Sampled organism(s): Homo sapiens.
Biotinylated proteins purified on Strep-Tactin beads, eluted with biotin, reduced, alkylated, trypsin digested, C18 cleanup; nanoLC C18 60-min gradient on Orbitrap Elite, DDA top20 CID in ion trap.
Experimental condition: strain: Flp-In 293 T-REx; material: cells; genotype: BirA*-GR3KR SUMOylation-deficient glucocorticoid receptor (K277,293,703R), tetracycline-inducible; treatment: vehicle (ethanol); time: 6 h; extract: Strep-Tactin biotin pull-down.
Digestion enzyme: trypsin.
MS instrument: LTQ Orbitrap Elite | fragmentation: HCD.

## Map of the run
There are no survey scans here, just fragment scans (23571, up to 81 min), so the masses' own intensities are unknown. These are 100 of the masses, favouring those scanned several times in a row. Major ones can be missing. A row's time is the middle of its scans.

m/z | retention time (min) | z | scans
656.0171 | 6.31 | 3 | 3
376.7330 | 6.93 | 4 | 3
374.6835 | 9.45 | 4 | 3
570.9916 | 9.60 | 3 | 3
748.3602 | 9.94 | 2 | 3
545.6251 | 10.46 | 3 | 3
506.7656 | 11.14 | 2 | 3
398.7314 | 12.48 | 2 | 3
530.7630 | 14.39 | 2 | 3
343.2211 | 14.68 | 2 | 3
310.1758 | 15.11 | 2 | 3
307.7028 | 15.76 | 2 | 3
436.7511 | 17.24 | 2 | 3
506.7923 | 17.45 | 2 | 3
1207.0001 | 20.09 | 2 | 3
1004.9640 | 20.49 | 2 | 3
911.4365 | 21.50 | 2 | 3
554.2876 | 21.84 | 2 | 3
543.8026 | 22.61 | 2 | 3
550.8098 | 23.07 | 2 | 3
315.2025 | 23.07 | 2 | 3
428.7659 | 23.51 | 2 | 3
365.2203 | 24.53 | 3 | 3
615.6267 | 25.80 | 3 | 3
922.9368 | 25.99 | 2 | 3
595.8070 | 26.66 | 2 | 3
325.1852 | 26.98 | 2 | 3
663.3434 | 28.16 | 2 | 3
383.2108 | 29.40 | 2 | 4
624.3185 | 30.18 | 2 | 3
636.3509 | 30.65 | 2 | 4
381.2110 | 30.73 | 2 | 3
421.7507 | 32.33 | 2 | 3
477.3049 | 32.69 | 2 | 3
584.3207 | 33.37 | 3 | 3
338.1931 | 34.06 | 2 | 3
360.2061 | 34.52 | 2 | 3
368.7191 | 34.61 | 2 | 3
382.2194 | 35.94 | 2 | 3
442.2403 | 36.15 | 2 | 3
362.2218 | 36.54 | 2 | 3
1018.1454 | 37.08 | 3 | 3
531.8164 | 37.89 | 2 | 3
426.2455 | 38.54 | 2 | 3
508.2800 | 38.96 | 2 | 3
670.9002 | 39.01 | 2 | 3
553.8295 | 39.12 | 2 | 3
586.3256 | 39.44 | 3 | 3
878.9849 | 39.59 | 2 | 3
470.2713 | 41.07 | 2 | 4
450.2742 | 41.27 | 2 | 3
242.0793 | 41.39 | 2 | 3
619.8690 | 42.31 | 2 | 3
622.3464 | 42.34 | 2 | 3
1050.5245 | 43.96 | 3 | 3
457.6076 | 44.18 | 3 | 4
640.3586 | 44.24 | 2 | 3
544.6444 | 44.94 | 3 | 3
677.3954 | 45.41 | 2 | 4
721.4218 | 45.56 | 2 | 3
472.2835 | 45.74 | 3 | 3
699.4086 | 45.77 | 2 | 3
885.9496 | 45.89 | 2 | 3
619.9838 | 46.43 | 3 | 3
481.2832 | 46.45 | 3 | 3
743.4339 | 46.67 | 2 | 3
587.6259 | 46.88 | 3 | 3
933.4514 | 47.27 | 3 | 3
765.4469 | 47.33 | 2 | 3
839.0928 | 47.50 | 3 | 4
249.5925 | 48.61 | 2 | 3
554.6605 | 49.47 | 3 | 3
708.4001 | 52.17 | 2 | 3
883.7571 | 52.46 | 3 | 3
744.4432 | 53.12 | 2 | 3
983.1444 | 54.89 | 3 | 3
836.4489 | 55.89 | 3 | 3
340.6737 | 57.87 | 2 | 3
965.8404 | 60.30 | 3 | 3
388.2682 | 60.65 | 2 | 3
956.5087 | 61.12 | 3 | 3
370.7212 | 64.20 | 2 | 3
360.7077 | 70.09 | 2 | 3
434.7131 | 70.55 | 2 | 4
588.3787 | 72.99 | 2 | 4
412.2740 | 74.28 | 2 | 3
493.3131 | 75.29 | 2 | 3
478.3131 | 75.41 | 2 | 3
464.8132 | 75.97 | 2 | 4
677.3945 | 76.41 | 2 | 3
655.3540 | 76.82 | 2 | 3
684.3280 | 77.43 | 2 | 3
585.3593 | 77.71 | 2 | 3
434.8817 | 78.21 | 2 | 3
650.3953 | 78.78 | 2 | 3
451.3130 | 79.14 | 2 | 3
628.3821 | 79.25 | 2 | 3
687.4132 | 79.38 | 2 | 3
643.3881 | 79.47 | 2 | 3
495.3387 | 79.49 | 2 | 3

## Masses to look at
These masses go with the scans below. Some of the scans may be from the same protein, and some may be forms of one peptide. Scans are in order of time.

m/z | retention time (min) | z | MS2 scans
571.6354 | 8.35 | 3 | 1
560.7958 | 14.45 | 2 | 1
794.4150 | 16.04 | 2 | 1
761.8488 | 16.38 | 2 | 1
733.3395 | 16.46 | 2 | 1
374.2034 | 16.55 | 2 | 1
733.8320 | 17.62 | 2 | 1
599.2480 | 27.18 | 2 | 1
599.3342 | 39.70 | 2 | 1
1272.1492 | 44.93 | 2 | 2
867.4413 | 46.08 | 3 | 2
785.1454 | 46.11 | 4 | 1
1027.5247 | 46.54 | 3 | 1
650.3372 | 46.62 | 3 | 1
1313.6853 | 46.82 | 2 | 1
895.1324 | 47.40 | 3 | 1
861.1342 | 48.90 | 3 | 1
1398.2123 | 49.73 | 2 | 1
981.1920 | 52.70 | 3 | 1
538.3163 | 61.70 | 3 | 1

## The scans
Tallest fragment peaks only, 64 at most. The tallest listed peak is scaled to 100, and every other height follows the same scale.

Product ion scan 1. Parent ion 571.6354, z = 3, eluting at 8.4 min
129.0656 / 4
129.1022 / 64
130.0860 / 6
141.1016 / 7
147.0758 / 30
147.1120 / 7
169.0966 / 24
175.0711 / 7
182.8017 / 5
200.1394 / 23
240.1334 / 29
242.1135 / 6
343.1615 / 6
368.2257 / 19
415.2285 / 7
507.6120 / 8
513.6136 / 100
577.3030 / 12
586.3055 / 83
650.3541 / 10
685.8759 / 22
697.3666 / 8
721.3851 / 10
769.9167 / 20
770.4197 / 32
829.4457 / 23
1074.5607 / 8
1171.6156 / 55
ID: SSPAAKPGSTPSRPSSAK
P(correct): 0.90
Fragment annotation:
147.11  y1
829.45  y8
415.23  y8++
1074.56  y11
1171.62  y12
586.31  y12++
650.35  y13++
685.88  y14++
721.39  y15++
769.92  y16++
513.61  y16+++
175.07  b2
343.16  b4
129.10  y1-H2O
130.09  y1-NH3
200.14  y2-H2O
577.30  y12-H2O++
147.08  a2
141.10  int PA-CO
169.10  int PA
240.13  int PAA
242.11  int PGS
368.23  int PAAK
770.42  y16++ M+1

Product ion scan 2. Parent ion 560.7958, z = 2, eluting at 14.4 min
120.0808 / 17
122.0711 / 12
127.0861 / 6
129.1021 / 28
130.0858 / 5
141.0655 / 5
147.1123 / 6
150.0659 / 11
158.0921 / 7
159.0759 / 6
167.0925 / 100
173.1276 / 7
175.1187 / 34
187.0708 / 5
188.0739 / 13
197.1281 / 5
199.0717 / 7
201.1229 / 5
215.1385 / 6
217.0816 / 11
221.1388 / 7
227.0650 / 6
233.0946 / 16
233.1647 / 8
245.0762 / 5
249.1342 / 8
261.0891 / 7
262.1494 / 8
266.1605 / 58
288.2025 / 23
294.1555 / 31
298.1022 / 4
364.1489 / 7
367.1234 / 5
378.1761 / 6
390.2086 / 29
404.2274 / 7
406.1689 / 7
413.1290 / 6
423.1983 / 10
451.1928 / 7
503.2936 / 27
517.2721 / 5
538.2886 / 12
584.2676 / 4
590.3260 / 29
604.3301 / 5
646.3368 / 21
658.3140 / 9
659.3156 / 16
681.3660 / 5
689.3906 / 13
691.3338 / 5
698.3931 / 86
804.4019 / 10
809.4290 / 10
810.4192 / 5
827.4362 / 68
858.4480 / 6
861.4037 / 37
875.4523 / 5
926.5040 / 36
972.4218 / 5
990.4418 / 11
ID: (+57.02)-HVEPGNAAIR
P(correct): 0.45
Lower-ranked matches: H(+57.02)VEPGNAAIR (0.45)
These differ only in where the modification sits.
Fragment annotation, taking the likeliest candidate:
175.12  y1
288.20  y2
698.39  y7
827.44  y8
926.50  y9
294.16  b2
423.20  b3
158.09  y1-NH3
681.37  y7-NH3
809.43  y8-H2O
167.09  a1
266.16  a2

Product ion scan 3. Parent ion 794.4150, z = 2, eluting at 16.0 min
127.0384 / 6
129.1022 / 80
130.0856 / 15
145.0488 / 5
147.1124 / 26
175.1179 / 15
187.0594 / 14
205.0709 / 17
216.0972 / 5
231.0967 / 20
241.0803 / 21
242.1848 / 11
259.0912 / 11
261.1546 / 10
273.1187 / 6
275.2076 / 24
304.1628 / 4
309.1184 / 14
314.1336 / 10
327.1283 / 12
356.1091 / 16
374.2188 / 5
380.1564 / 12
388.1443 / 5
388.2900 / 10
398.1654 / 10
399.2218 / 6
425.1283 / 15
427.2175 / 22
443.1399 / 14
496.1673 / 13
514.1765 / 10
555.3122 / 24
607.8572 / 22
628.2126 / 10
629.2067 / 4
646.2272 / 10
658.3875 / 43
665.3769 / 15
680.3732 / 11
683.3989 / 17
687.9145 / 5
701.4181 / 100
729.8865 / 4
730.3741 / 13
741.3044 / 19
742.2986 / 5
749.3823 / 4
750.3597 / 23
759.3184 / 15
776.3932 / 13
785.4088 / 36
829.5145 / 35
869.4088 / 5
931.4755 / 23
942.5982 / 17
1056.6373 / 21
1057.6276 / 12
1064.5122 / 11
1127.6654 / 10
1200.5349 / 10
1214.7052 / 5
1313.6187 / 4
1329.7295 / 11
ID: EEDSANLKPSELKK
P(correct): 0.99
Fragment annotation:
147.11  y1
275.21  y2
388.29  y3
701.42  y6
829.51  y7
942.60  y8
1056.64  y9
1127.67  y10
1214.71  y11
607.86  y11++
1329.73  y12
665.38  y12++
729.89  y13++
259.09  b2
646.23  b6
759.32  b7
1200.53  b11
1313.62  b12
129.10  y1-H2O
130.09  y1-NH3
683.40  y6-H2O
241.08  b2-H2O
356.11  b3-H2O
443.14  b4-H2O
514.18  b5-H2O
628.21  b6-H2O
629.21  b6-NH3
741.30  b7-H2O
742.30  b7-NH3
869.41  b8-H2O
231.10  a2
785.41  p-H2O++
242.18  int LK
273.12  int SAN
314.13  int PSE
388.14  int DSAN
427.22  int PSEL
555.31  int PSELK

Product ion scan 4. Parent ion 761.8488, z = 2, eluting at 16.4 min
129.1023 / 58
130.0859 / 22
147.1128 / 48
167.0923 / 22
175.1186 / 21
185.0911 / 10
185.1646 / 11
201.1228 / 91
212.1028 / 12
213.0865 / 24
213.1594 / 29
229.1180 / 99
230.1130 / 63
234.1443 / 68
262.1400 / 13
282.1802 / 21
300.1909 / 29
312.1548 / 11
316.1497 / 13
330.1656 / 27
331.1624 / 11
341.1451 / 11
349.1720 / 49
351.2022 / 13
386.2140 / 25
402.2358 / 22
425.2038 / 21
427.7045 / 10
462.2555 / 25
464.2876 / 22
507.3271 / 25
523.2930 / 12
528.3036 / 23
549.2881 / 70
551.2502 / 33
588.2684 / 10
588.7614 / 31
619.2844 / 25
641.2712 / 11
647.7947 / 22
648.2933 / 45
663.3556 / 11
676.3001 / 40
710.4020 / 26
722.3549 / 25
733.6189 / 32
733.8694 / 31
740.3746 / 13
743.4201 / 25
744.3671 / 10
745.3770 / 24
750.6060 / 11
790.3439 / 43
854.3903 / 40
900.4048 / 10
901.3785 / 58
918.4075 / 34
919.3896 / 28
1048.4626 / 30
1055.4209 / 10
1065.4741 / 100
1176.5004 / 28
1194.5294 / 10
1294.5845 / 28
ID: VETQFQNGH(+57.02)YDK
P(correct): 0.90
Fragment annotation:
147.11  y1
262.14  y2
425.20  y3
619.28  y4
676.30  y5
790.34  y6
918.41  y7
1065.47  y8
1294.58  y10
647.79  y10++
229.12  b2
330.17  b3
129.10  y1-H2O
130.09  y1-NH3
900.40  y7-H2O
901.38  y7-NH3
1176.50  y9-NH3
588.76  y9-NH3++
312.15  b3-H2O
588.27  b5-NH3
201.12  a2
212.10  int TQ-H2O
230.11  int TQ

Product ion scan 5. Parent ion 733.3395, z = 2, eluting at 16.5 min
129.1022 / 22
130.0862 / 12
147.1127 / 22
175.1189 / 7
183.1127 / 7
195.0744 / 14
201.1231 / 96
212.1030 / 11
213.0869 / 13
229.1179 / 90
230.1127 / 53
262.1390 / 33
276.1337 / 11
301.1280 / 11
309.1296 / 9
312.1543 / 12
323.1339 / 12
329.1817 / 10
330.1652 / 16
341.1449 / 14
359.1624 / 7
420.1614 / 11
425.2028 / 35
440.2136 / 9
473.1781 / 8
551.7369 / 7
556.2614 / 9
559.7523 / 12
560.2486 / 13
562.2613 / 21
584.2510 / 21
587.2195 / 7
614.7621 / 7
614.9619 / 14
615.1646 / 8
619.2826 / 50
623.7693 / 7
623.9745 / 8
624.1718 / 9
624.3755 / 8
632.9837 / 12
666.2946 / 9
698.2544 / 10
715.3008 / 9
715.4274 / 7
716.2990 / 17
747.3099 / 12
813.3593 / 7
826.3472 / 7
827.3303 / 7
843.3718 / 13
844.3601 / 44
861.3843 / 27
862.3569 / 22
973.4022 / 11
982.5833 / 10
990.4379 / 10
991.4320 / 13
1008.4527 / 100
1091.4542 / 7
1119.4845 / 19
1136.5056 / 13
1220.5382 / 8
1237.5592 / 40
Relative to scan 4, the neutral mass is about 57.02 Da lighter. Recurring here: scan 4's b2, b3, y1, y2 and y3. Shifted by that mass: that scan's y4 to 562.26, y5 to 619.28, y7 to 861.38, y8 to 1008.45, y10 to 1237.56.
ID: VETQFQNGHYDK
P(correct): 0.99
Fragment annotation:
147.11  y1
262.14  y2
425.20  y3
562.26  y4
619.28  y5
861.38  y7
1008.45  y8
1136.51  y9
1237.56  y10
229.12  b2
330.17  b3
129.10  y1-H2O
130.09  y1-NH3
716.30  y6-NH3
843.37  y7-H2O
844.36  y7-NH3
990.44  y8-H2O
991.43  y8-NH3
1119.48  y9-NH3
559.75  y9-H2O++
560.25  y9-NH3++
1220.54  y10-NH3
312.15  b3-H2O
440.21  b4-H2O
201.12  a2
212.10  int TQ-H2O
230.11  int TQ
276.13  int QF
301.13  int HY
309.13  int NGH
473.18  int GHYD

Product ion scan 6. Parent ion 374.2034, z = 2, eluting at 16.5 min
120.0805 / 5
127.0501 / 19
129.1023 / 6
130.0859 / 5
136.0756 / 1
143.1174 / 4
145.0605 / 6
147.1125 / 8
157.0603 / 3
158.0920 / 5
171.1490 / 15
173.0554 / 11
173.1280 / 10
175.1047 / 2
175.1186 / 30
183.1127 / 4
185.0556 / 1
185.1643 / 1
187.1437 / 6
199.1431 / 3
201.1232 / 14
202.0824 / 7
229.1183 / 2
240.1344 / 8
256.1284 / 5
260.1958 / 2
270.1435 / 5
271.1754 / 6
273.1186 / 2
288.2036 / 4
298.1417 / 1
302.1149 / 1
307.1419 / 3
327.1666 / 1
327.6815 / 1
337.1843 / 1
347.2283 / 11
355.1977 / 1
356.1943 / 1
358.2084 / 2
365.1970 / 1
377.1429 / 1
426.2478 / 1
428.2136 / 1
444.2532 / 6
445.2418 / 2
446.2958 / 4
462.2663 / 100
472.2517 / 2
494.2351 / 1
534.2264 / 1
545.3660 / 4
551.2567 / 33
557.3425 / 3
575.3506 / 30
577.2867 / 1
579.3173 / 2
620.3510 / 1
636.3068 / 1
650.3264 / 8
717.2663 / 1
ID: GDLSSIR
P(correct): 0.85
Lower-ranked matches: anything else (0.15)
Fragment annotation:
175.12  y1
288.20  y2
462.27  y4
575.35  y5
173.06  b2
158.09  y1-NH3
271.18  y2-NH3
358.21  y3-NH3
444.25  y4-H2O
445.24  y4-NH3
557.34  y5-H2O
145.06  a2
365.20  p-H2O++
173.13  int LS-CO
183.11  int LS-H2O
201.12  int LS
229.12  int DL

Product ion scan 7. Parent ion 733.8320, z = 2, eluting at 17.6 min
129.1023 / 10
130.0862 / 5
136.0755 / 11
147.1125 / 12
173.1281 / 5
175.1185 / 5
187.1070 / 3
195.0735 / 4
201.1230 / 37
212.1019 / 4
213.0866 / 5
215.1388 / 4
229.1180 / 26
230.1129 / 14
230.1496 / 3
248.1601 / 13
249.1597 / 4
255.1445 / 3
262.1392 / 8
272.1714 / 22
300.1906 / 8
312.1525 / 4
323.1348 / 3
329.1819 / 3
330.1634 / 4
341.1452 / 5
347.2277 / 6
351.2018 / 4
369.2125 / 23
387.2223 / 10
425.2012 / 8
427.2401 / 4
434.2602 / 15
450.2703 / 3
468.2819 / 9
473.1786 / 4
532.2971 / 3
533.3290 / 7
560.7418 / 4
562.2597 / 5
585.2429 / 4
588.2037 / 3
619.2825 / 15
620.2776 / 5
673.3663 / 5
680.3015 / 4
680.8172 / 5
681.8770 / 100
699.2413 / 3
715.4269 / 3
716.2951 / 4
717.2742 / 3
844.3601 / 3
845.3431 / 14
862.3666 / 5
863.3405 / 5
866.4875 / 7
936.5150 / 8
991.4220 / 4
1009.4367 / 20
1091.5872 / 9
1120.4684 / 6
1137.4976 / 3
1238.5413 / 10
Relative to scan 5, this peptide measures about 0.98 Da heavier. Recurring here: scan 5's b2, b3, y1, y2, y3, y4 and y5. Shifted by that mass: that scan's y7 to 862.37, y8 to 1009.44, y9 to 1137.50, y10 to 1238.54.
ID: VETQFQN(+0.98)GHYDK
P(correct): 0.95
Fragment annotation:
147.11  y1
262.14  y2
425.20  y3
562.26  y4
619.28  y5
862.37  y7
1009.44  y8
1137.50  y9
1238.54  y10
229.12  b2
330.16  b3
129.10  y1-H2O
130.09  y1-NH3
716.30  y6-H2O
844.36  y7-H2O
845.34  y7-NH3
991.42  y8-H2O
1120.47  y9-NH3
560.74  y9-NH3++
312.15  b3-H2O
201.12  a2
473.18  int N(+0.98)GHY
136.08  imm. Y

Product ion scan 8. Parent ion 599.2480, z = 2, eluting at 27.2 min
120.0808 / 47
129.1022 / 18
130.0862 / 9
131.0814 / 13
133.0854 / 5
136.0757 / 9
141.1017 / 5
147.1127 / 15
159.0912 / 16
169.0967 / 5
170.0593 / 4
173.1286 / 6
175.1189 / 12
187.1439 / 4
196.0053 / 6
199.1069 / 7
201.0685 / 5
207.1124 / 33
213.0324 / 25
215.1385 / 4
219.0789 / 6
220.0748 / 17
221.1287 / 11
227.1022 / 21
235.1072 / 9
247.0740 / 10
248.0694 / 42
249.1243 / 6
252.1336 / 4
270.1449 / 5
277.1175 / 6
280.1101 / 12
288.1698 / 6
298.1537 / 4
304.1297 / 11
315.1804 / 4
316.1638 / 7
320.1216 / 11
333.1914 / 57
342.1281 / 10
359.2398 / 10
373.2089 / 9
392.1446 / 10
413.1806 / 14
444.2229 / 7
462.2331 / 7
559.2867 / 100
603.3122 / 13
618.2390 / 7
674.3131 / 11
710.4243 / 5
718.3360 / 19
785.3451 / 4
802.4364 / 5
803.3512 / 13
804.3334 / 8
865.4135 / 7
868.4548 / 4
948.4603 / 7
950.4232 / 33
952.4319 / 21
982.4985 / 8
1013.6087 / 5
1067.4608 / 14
ID: SC(+57.02)FEDPEWK
P(correct): 0.99
Fragment annotation:
147.11  y1
333.19  y2
462.23  y3
559.29  y4
674.31  y5
803.35  y6
950.42  y7
248.07  b2
129.10  y1-H2O
130.09  y1-NH3
315.18  y2-H2O
316.16  y2-NH3
444.22  y3-H2O
785.35  y6-H2O
220.07  a2
199.11  int PE-CO
227.10  int PE
249.12  int FE-CO
277.12  int FE
342.13  int EDP
392.14  int FED
413.18  int PEW
120.08  imm. F
159.09  imm. W

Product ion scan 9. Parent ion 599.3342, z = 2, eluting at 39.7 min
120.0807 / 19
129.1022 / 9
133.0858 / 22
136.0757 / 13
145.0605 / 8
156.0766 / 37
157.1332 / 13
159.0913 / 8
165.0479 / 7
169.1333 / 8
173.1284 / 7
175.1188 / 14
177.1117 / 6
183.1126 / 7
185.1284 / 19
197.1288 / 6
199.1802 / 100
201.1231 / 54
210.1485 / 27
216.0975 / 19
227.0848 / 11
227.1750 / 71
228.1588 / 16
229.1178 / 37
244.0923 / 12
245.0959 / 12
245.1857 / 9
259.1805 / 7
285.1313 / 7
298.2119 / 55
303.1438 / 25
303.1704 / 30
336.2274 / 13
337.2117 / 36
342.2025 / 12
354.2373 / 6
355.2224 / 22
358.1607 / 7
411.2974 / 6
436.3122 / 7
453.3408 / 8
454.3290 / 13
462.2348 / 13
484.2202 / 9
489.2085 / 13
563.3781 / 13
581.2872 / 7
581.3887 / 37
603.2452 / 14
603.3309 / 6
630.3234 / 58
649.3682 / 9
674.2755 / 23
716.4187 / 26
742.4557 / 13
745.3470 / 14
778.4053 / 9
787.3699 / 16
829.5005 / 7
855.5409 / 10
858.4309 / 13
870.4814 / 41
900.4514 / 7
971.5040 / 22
ID: LIALLANGEFH
P(correct): 0.99
Fragment annotation:
156.08  y1
303.14  y2
489.21  y4
603.25  y5
787.37  y7
900.45  y8
971.50  y9
227.18  b2
298.21  b3
411.30  b4
199.18  a2
120.08  imm. F

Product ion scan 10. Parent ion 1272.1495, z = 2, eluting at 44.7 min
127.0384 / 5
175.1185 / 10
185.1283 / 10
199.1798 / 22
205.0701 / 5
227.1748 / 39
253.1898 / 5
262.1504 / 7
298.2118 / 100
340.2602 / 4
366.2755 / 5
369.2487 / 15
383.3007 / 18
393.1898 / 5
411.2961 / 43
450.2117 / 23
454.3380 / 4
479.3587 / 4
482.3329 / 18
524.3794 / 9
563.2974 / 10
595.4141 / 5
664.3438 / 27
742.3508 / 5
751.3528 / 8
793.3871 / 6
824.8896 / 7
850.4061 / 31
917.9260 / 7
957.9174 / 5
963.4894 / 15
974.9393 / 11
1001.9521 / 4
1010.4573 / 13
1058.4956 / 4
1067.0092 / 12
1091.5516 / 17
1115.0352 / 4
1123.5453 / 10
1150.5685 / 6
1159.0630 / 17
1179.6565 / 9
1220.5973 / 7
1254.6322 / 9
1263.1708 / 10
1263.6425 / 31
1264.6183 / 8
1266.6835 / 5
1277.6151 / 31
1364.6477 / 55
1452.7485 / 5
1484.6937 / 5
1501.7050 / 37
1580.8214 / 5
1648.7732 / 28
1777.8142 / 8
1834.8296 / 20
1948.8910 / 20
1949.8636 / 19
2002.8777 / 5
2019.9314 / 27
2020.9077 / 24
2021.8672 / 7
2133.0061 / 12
Relative to scan 9, the neutral mass is about 1345.63 Da heavier. Shared peaks include that scan's b2, b3 and b4. Moved by the same mass: scan 9's y1 to 1501.71 (y14 here), y2 to 1648.77 (y15 here), y4 to 1834.83 (y17 here), y5 to 1948.89 (y18 here), y7 to 2133.01 (y20 here).
ID: LIALLANGEFHSGEQLGETLGMSR
P(correct): 0.99
Fragment annotation:
175.12  y1
262.15  y2
393.19  y3
450.21  y4
563.30  y5
664.34  y6
793.39  y7
850.41  y8
963.49  y9
1091.55  y10
1220.60  y11
1277.62  y12
1364.65  y13
1501.71  y14
751.35  y14++
1648.77  y15
824.89  y15++
1777.81  y16
1834.83  y17
917.93  y17++
1948.89  y18
974.94  y18++
2019.93  y19
1010.46  y19++
2133.01  y20
1067.01  y20++
1123.55  y21++
1159.06  y22++
227.17  b2
298.21  b3
411.30  b4
524.38  b5
595.41  b6
1179.66  b11
1266.68  b12
1452.75  b14
1580.82  b15
1484.69  y14-NH3
742.35  y14-H2O++
2002.88  y19-NH3
1001.95  y19-NH3++
1058.50  y20-NH3++
1115.04  y21-NH3++
199.18  a2
383.30  a4
1263.64  p-NH3++
185.13  int IA
369.25  int ALLA

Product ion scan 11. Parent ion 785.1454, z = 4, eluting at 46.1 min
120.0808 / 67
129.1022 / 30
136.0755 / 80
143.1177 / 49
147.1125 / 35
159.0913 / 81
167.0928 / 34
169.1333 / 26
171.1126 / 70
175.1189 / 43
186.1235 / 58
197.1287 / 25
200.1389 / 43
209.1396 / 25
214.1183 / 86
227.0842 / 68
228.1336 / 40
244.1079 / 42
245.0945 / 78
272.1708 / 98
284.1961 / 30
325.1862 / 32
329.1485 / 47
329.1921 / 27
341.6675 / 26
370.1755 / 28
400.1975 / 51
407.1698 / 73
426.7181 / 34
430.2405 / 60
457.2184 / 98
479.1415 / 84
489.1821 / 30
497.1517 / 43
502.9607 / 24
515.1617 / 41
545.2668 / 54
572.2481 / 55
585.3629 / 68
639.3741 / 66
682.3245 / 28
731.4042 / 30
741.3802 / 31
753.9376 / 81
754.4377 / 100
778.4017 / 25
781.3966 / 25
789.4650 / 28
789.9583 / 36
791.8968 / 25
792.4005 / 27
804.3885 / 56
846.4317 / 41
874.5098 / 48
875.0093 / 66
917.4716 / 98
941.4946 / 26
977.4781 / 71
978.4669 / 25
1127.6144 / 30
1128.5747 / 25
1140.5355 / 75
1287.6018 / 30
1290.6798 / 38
ID: no reliable match

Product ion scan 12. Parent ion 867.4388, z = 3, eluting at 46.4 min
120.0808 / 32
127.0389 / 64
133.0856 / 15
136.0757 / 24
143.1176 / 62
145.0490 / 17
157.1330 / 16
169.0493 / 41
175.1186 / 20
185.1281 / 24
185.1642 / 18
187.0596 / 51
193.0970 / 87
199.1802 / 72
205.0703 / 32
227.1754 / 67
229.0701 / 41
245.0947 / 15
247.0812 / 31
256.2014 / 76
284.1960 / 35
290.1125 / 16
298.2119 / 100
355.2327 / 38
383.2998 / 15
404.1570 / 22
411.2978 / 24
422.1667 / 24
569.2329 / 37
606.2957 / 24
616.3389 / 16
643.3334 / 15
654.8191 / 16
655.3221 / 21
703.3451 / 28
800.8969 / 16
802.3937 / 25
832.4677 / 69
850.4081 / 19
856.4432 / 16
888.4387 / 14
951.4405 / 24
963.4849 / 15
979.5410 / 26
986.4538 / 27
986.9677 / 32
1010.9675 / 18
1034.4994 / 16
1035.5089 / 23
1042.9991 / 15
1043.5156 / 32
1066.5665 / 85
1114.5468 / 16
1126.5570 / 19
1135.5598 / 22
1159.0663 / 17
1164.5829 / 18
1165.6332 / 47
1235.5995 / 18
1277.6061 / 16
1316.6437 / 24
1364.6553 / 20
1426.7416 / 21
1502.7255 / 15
ID: LIALLANGEFH(+57.02)SGEQLGETLGMSR
P(correct): 0.20
Lower-ranked matches: (+57.02)-LIALLANGEFHSGEQLGETLGMSR (0.10); anything else (0.70)
These differ only in where the modification sits.
Fragment annotation, taking the likeliest candidate:
175.12  y1
850.41  y8
963.48  y9
1277.61  y12
1364.66  y13
227.18  b2
298.21  b3
411.30  b4
1235.60  y23-NH3++
199.18  a2
383.30  a4
120.08  imm. F

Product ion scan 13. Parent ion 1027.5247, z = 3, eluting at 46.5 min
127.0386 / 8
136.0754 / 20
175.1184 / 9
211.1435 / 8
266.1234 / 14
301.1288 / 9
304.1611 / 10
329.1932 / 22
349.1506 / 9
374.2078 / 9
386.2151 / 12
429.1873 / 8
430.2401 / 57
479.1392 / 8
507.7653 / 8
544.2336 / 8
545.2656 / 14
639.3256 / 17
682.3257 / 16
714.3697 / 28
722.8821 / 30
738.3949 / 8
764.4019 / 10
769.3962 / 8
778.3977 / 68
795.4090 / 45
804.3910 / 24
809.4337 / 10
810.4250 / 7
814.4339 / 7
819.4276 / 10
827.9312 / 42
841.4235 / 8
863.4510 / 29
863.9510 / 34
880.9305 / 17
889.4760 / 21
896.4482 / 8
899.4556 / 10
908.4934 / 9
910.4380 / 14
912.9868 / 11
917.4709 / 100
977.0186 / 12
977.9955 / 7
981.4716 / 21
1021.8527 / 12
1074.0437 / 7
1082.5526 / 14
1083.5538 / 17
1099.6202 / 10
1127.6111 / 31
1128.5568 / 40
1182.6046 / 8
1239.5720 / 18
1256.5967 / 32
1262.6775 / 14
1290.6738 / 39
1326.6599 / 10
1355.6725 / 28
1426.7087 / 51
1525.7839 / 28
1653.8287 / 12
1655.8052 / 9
ID: EREEFLIPIYHQVAVQFADLHDTPGR
P(correct): 0.99
Fragment annotation:
175.12  y1
329.19  y3
430.24  y4
545.27  y5
682.33  y6
795.41  y7
910.44  y8
981.47  y9
1256.60  y11
1355.67  y12
1426.71  y13
1525.78  y14
1653.83  y15
1082.55  y19++
544.23  b4
804.39  b6
917.47  b7
507.77  b8++
1127.61  b9
1290.67  b10
714.37  b11++
778.40  b12++
827.93  b13++
863.45  b14++
912.99  b15++
977.02  b16++
1239.57  y11-NH3
1074.04  y19-NH3++
899.46  b7-H2O
769.40  b12-H2O++
819.43  b13-NH3++
889.48  a7
1099.62  a9
1262.68  a10
1021.85  p-NH3+++
211.14  int IP
266.12  int HQ
301.13  int YH
374.21  int PIY
429.19  int YHQ
639.33  int PIYHQ
738.39  int PIYHQV
136.08  imm. Y
863.95  b14++ M+1

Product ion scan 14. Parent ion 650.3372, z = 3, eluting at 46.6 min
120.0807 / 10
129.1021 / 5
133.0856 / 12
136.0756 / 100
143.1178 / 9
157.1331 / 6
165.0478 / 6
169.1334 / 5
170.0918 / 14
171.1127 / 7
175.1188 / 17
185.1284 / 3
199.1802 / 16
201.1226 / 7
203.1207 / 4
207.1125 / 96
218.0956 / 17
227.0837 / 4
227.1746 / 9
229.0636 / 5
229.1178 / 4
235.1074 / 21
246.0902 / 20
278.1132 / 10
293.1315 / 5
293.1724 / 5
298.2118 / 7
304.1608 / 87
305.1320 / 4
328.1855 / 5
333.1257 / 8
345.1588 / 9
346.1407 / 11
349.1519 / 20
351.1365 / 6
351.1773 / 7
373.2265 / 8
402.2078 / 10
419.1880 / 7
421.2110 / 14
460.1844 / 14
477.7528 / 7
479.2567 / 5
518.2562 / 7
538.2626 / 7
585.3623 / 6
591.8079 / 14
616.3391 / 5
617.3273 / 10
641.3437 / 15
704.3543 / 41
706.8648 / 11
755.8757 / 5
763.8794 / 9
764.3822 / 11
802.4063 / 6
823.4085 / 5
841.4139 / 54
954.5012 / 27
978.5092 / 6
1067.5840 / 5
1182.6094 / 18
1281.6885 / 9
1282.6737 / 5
ID: GLC(+57.02)SPRPNILHLDVDSR
P(correct): 0.90
Fragment annotation:
175.12  y1
704.35  y6
841.41  y7
421.21  y7++
954.50  y8
477.75  y8++
1067.58  y9
171.11  b2
823.41  y7-H2O
143.12  a2
328.19  int LDV

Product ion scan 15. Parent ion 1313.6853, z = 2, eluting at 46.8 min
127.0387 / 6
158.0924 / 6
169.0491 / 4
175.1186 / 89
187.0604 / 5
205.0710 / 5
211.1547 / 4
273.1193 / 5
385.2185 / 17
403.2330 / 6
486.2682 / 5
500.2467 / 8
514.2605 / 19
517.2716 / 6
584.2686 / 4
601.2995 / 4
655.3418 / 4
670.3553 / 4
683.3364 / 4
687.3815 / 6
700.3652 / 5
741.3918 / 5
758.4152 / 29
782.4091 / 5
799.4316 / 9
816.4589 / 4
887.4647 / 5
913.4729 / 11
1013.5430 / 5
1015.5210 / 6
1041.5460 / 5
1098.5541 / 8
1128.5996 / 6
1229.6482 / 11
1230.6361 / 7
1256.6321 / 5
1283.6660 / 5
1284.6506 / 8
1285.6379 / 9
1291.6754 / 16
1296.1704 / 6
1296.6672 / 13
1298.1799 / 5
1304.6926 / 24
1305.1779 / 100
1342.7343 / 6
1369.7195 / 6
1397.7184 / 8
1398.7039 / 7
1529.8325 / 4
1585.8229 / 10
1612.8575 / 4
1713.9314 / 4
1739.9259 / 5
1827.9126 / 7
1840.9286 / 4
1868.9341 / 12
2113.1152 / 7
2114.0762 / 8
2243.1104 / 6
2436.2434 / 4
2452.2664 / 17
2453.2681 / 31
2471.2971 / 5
ID: RVEESVVNQGWITLQEAGINLDR
P(correct): 0.99
Fragment annotation:
175.12  y1
403.23  y3
517.27  y4
687.38  y6
758.42  y7
887.46  y8
1015.52  y9
1128.60  y10
1229.65  y11
1342.73  y12
1585.82  y14
1827.91  y16
1013.54  y18++
2113.12  y19
385.22  b3
514.26  b4
601.30  b5
700.37  b6
799.43  b7
913.47  b8
1041.55  b9
1098.55  b10
1284.65  b11
1397.72  b12
1739.93  b15
1868.93  b16
2452.27  b22
158.09  y1-NH3
273.12  y2-NH3
500.25  y4-NH3
670.36  y6-NH3
741.39  y7-NH3
2453.27  y22-NH3
584.27  b5-NH3
683.34  b6-NH3
782.41  b7-NH3
486.27  a4
1256.63  a11
1369.72  a12
1304.69  p-H2O++
1305.18  p-NH3++

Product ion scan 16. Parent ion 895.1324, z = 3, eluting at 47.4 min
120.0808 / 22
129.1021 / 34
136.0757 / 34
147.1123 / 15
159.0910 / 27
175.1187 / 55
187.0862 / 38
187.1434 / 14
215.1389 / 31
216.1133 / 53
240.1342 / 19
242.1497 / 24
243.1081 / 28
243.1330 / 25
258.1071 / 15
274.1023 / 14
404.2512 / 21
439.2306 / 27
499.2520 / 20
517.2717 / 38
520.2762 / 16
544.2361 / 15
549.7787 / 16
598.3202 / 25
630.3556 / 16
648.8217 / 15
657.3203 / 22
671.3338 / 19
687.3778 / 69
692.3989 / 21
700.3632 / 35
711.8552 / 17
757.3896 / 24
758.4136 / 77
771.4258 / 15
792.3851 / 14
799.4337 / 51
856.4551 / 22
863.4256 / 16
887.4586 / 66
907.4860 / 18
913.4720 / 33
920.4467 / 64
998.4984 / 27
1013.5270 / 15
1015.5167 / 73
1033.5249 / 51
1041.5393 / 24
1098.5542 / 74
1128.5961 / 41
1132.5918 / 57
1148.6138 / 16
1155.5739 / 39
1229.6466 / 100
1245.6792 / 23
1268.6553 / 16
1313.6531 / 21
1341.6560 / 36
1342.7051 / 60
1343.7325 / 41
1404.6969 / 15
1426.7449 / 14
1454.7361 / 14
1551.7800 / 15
ID: no confident match

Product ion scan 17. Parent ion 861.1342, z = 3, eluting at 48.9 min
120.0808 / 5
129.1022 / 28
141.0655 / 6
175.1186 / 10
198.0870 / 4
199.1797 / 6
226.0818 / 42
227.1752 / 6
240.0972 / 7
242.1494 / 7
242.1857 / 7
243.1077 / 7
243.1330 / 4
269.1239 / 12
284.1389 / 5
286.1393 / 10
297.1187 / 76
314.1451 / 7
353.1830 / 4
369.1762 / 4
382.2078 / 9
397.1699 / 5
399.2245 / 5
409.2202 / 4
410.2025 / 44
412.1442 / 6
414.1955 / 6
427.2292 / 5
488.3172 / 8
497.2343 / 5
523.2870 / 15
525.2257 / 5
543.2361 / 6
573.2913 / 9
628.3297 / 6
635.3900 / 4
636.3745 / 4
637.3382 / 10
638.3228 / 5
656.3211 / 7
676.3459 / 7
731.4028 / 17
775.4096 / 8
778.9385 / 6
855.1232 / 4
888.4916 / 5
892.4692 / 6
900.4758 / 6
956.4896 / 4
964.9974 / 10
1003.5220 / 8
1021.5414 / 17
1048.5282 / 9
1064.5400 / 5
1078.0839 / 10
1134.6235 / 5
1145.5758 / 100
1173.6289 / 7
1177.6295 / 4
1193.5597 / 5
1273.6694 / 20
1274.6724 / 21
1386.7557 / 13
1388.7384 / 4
ID: no confident match

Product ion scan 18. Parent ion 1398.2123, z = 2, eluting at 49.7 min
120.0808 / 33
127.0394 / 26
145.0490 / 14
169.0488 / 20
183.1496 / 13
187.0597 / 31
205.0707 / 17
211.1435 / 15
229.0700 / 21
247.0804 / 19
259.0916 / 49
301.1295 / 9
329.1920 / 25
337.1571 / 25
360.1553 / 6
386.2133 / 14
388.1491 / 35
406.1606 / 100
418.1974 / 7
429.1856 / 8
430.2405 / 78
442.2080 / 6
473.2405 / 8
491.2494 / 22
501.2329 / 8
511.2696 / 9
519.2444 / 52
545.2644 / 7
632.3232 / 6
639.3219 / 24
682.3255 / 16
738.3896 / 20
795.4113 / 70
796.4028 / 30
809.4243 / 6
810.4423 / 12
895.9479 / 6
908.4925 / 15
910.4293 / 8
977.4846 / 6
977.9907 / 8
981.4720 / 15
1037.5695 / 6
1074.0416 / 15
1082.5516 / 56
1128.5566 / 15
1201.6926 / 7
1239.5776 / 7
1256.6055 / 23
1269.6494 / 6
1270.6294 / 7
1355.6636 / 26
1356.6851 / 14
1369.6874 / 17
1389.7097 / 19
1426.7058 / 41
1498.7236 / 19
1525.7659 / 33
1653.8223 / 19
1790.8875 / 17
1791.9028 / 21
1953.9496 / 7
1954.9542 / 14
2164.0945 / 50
Against scan 13, the neutral mass is about 285.14 Da lighter. The peaks in common include scan 13's y8, y9, y11, y12, y13, y14, y15 and y19++. Moved by the same mass: scan 13's b4 to 259.09 (b2 here), b6 to 519.24 (b4 here), b7 to 632.32 (b5 here).
ID: EEFLIPIYHQVAVQFADLHDTPGR
P(correct): 0.99
Fragment annotation:
329.19  y3
430.24  y4
545.26  y5
682.33  y6
795.41  y7
910.43  y8
981.47  y9
1128.56  y10
1256.61  y11
1355.66  y12
1426.71  y13
1525.77  y14
1653.82  y15
1790.89  y16
895.95  y16++
1953.95  y17
977.48  y17++
2164.09  y19
1082.55  y19++
259.09  b2
406.16  b3
519.24  b4
632.32  b5
1270.63  b10
1239.58  y11-NH3
1074.04  y19-NH3++
388.15  b3-H2O
501.23  b4-H2O
491.25  a4
1389.71  p-NH3++
183.15  int IP-CO
211.14  int IP
301.13  int YH
429.19  int YHQ
639.32  int PIYHQ
738.39  int PIYHQV
120.08  imm. F
977.99  y17++ M+1
1791.90  y16 M+1
1954.95  y17 M+1

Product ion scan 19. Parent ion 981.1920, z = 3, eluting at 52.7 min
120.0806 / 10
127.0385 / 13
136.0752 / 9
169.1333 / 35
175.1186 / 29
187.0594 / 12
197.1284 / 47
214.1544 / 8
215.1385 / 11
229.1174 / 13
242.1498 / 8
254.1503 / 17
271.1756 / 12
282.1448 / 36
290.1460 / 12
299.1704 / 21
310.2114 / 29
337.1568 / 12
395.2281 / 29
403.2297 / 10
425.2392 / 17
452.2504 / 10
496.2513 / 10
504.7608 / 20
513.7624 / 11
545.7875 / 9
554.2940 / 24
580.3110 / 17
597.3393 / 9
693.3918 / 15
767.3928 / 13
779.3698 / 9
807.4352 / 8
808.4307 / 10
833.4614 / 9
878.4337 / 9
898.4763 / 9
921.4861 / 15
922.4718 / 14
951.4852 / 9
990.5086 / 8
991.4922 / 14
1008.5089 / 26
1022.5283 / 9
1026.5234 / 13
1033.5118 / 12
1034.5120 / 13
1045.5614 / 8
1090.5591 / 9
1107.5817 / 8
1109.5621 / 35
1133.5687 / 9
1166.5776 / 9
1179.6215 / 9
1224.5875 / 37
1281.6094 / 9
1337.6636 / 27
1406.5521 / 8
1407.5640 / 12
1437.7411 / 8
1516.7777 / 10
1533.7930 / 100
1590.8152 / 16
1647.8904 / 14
ID: no confident match

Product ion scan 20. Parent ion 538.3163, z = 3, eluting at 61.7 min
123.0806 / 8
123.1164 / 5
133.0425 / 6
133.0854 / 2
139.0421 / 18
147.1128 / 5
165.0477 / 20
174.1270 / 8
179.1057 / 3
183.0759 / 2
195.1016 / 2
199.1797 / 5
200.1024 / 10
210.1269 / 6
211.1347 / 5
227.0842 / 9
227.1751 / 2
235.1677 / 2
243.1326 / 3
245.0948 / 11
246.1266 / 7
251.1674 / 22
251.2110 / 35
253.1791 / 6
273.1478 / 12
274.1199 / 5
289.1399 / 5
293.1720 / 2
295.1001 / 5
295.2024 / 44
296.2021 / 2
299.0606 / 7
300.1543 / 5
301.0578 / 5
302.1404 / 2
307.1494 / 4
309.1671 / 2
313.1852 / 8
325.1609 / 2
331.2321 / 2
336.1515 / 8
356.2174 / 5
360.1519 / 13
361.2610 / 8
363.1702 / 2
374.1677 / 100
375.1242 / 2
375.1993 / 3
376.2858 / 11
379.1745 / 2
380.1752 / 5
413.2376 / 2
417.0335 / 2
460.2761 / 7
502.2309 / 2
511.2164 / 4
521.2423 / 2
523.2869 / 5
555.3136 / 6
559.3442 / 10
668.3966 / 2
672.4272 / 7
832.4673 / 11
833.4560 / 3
ID: AQIIELLC(+57.02)IVEALK
P(correct): 0.90
Fragment annotation:
147.11  y1
331.23  y3
460.28  y4
559.34  y5
672.43  y6
200.10  b2
313.19  b3
555.31  b5
668.40  b6
183.08  b2-NH3
133.04  imm. C(cam)

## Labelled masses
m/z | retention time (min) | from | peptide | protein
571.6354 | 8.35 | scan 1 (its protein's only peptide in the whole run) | SSPAAKPGSTPSRPSSAK | MAPRE2 (rests on one peptide)
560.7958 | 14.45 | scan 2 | (+57.02)-HVEPGNAAIR (site uncertain) | HAGH
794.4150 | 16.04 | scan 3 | EEDSANLKPSELKK | CD2AP
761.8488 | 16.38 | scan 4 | VETQFQNGH(+57.02)YDK | ACACA
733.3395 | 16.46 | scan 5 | VETQFQNGHYDK | ACACA
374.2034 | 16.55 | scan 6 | GDLSSIR | FASN
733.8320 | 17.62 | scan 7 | VETQFQN(+0.98)GHYDK | ACACA
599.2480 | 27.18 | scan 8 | SC(+57.02)FEDPEWK | MYBBP1A
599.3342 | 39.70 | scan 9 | LIALLANGEFH | birA of Escherichia coli, a contaminant
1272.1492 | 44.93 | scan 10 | LIALLANGEFHSGEQLGETLGMSR | birA of Escherichia coli, a contaminant
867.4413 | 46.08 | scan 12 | LIALLANGEFH(+57.02)SGEQLGETLGMSR (only a guess) | birA of Escherichia coli, a contaminant, if the peptide is right
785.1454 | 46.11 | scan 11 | no label | -
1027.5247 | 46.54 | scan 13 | EREEFLIPIYHQVAVQFADLHDTPGR | ACACA
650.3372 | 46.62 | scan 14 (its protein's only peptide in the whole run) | GLC(+57.02)SPRPNILHLDVDSR | ITGA7 (rests on one peptide)
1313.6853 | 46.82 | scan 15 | RVEESVVNQGWITLQEAGINLDR | birA of Escherichia coli, a contaminant
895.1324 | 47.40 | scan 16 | no label | -
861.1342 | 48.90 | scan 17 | no label | -
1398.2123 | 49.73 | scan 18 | EEFLIPIYHQVAVQFADLHDTPGR | ACACA
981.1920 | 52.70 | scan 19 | no label | -
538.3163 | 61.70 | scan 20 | AQIIELLC(+57.02)IVEALK | CD2AP

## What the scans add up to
- Scans 3 and 20: 2 peptides of CD2-associated protein (CD2AP, Q9Y5K6). These scans cover residues 524-537 and 588-601 of its 639 residues.
- Scans 4, 5, 7, 13 and 18: 3 peptides of Acetyl-CoA carboxylase 1 (ACACA, Q13085). These scans cover residues 997-1008 and 2170-2195 of its 2346 residues.
- Scans 9, 10 and 15: 3 peptides of Bifunctional ligase/repressor BirA (birA, P06709, Escherichia coli), a common contaminant. These scans cover residues 10-33 and 213-235 of its 321 residues. Scan 12 may belong here too.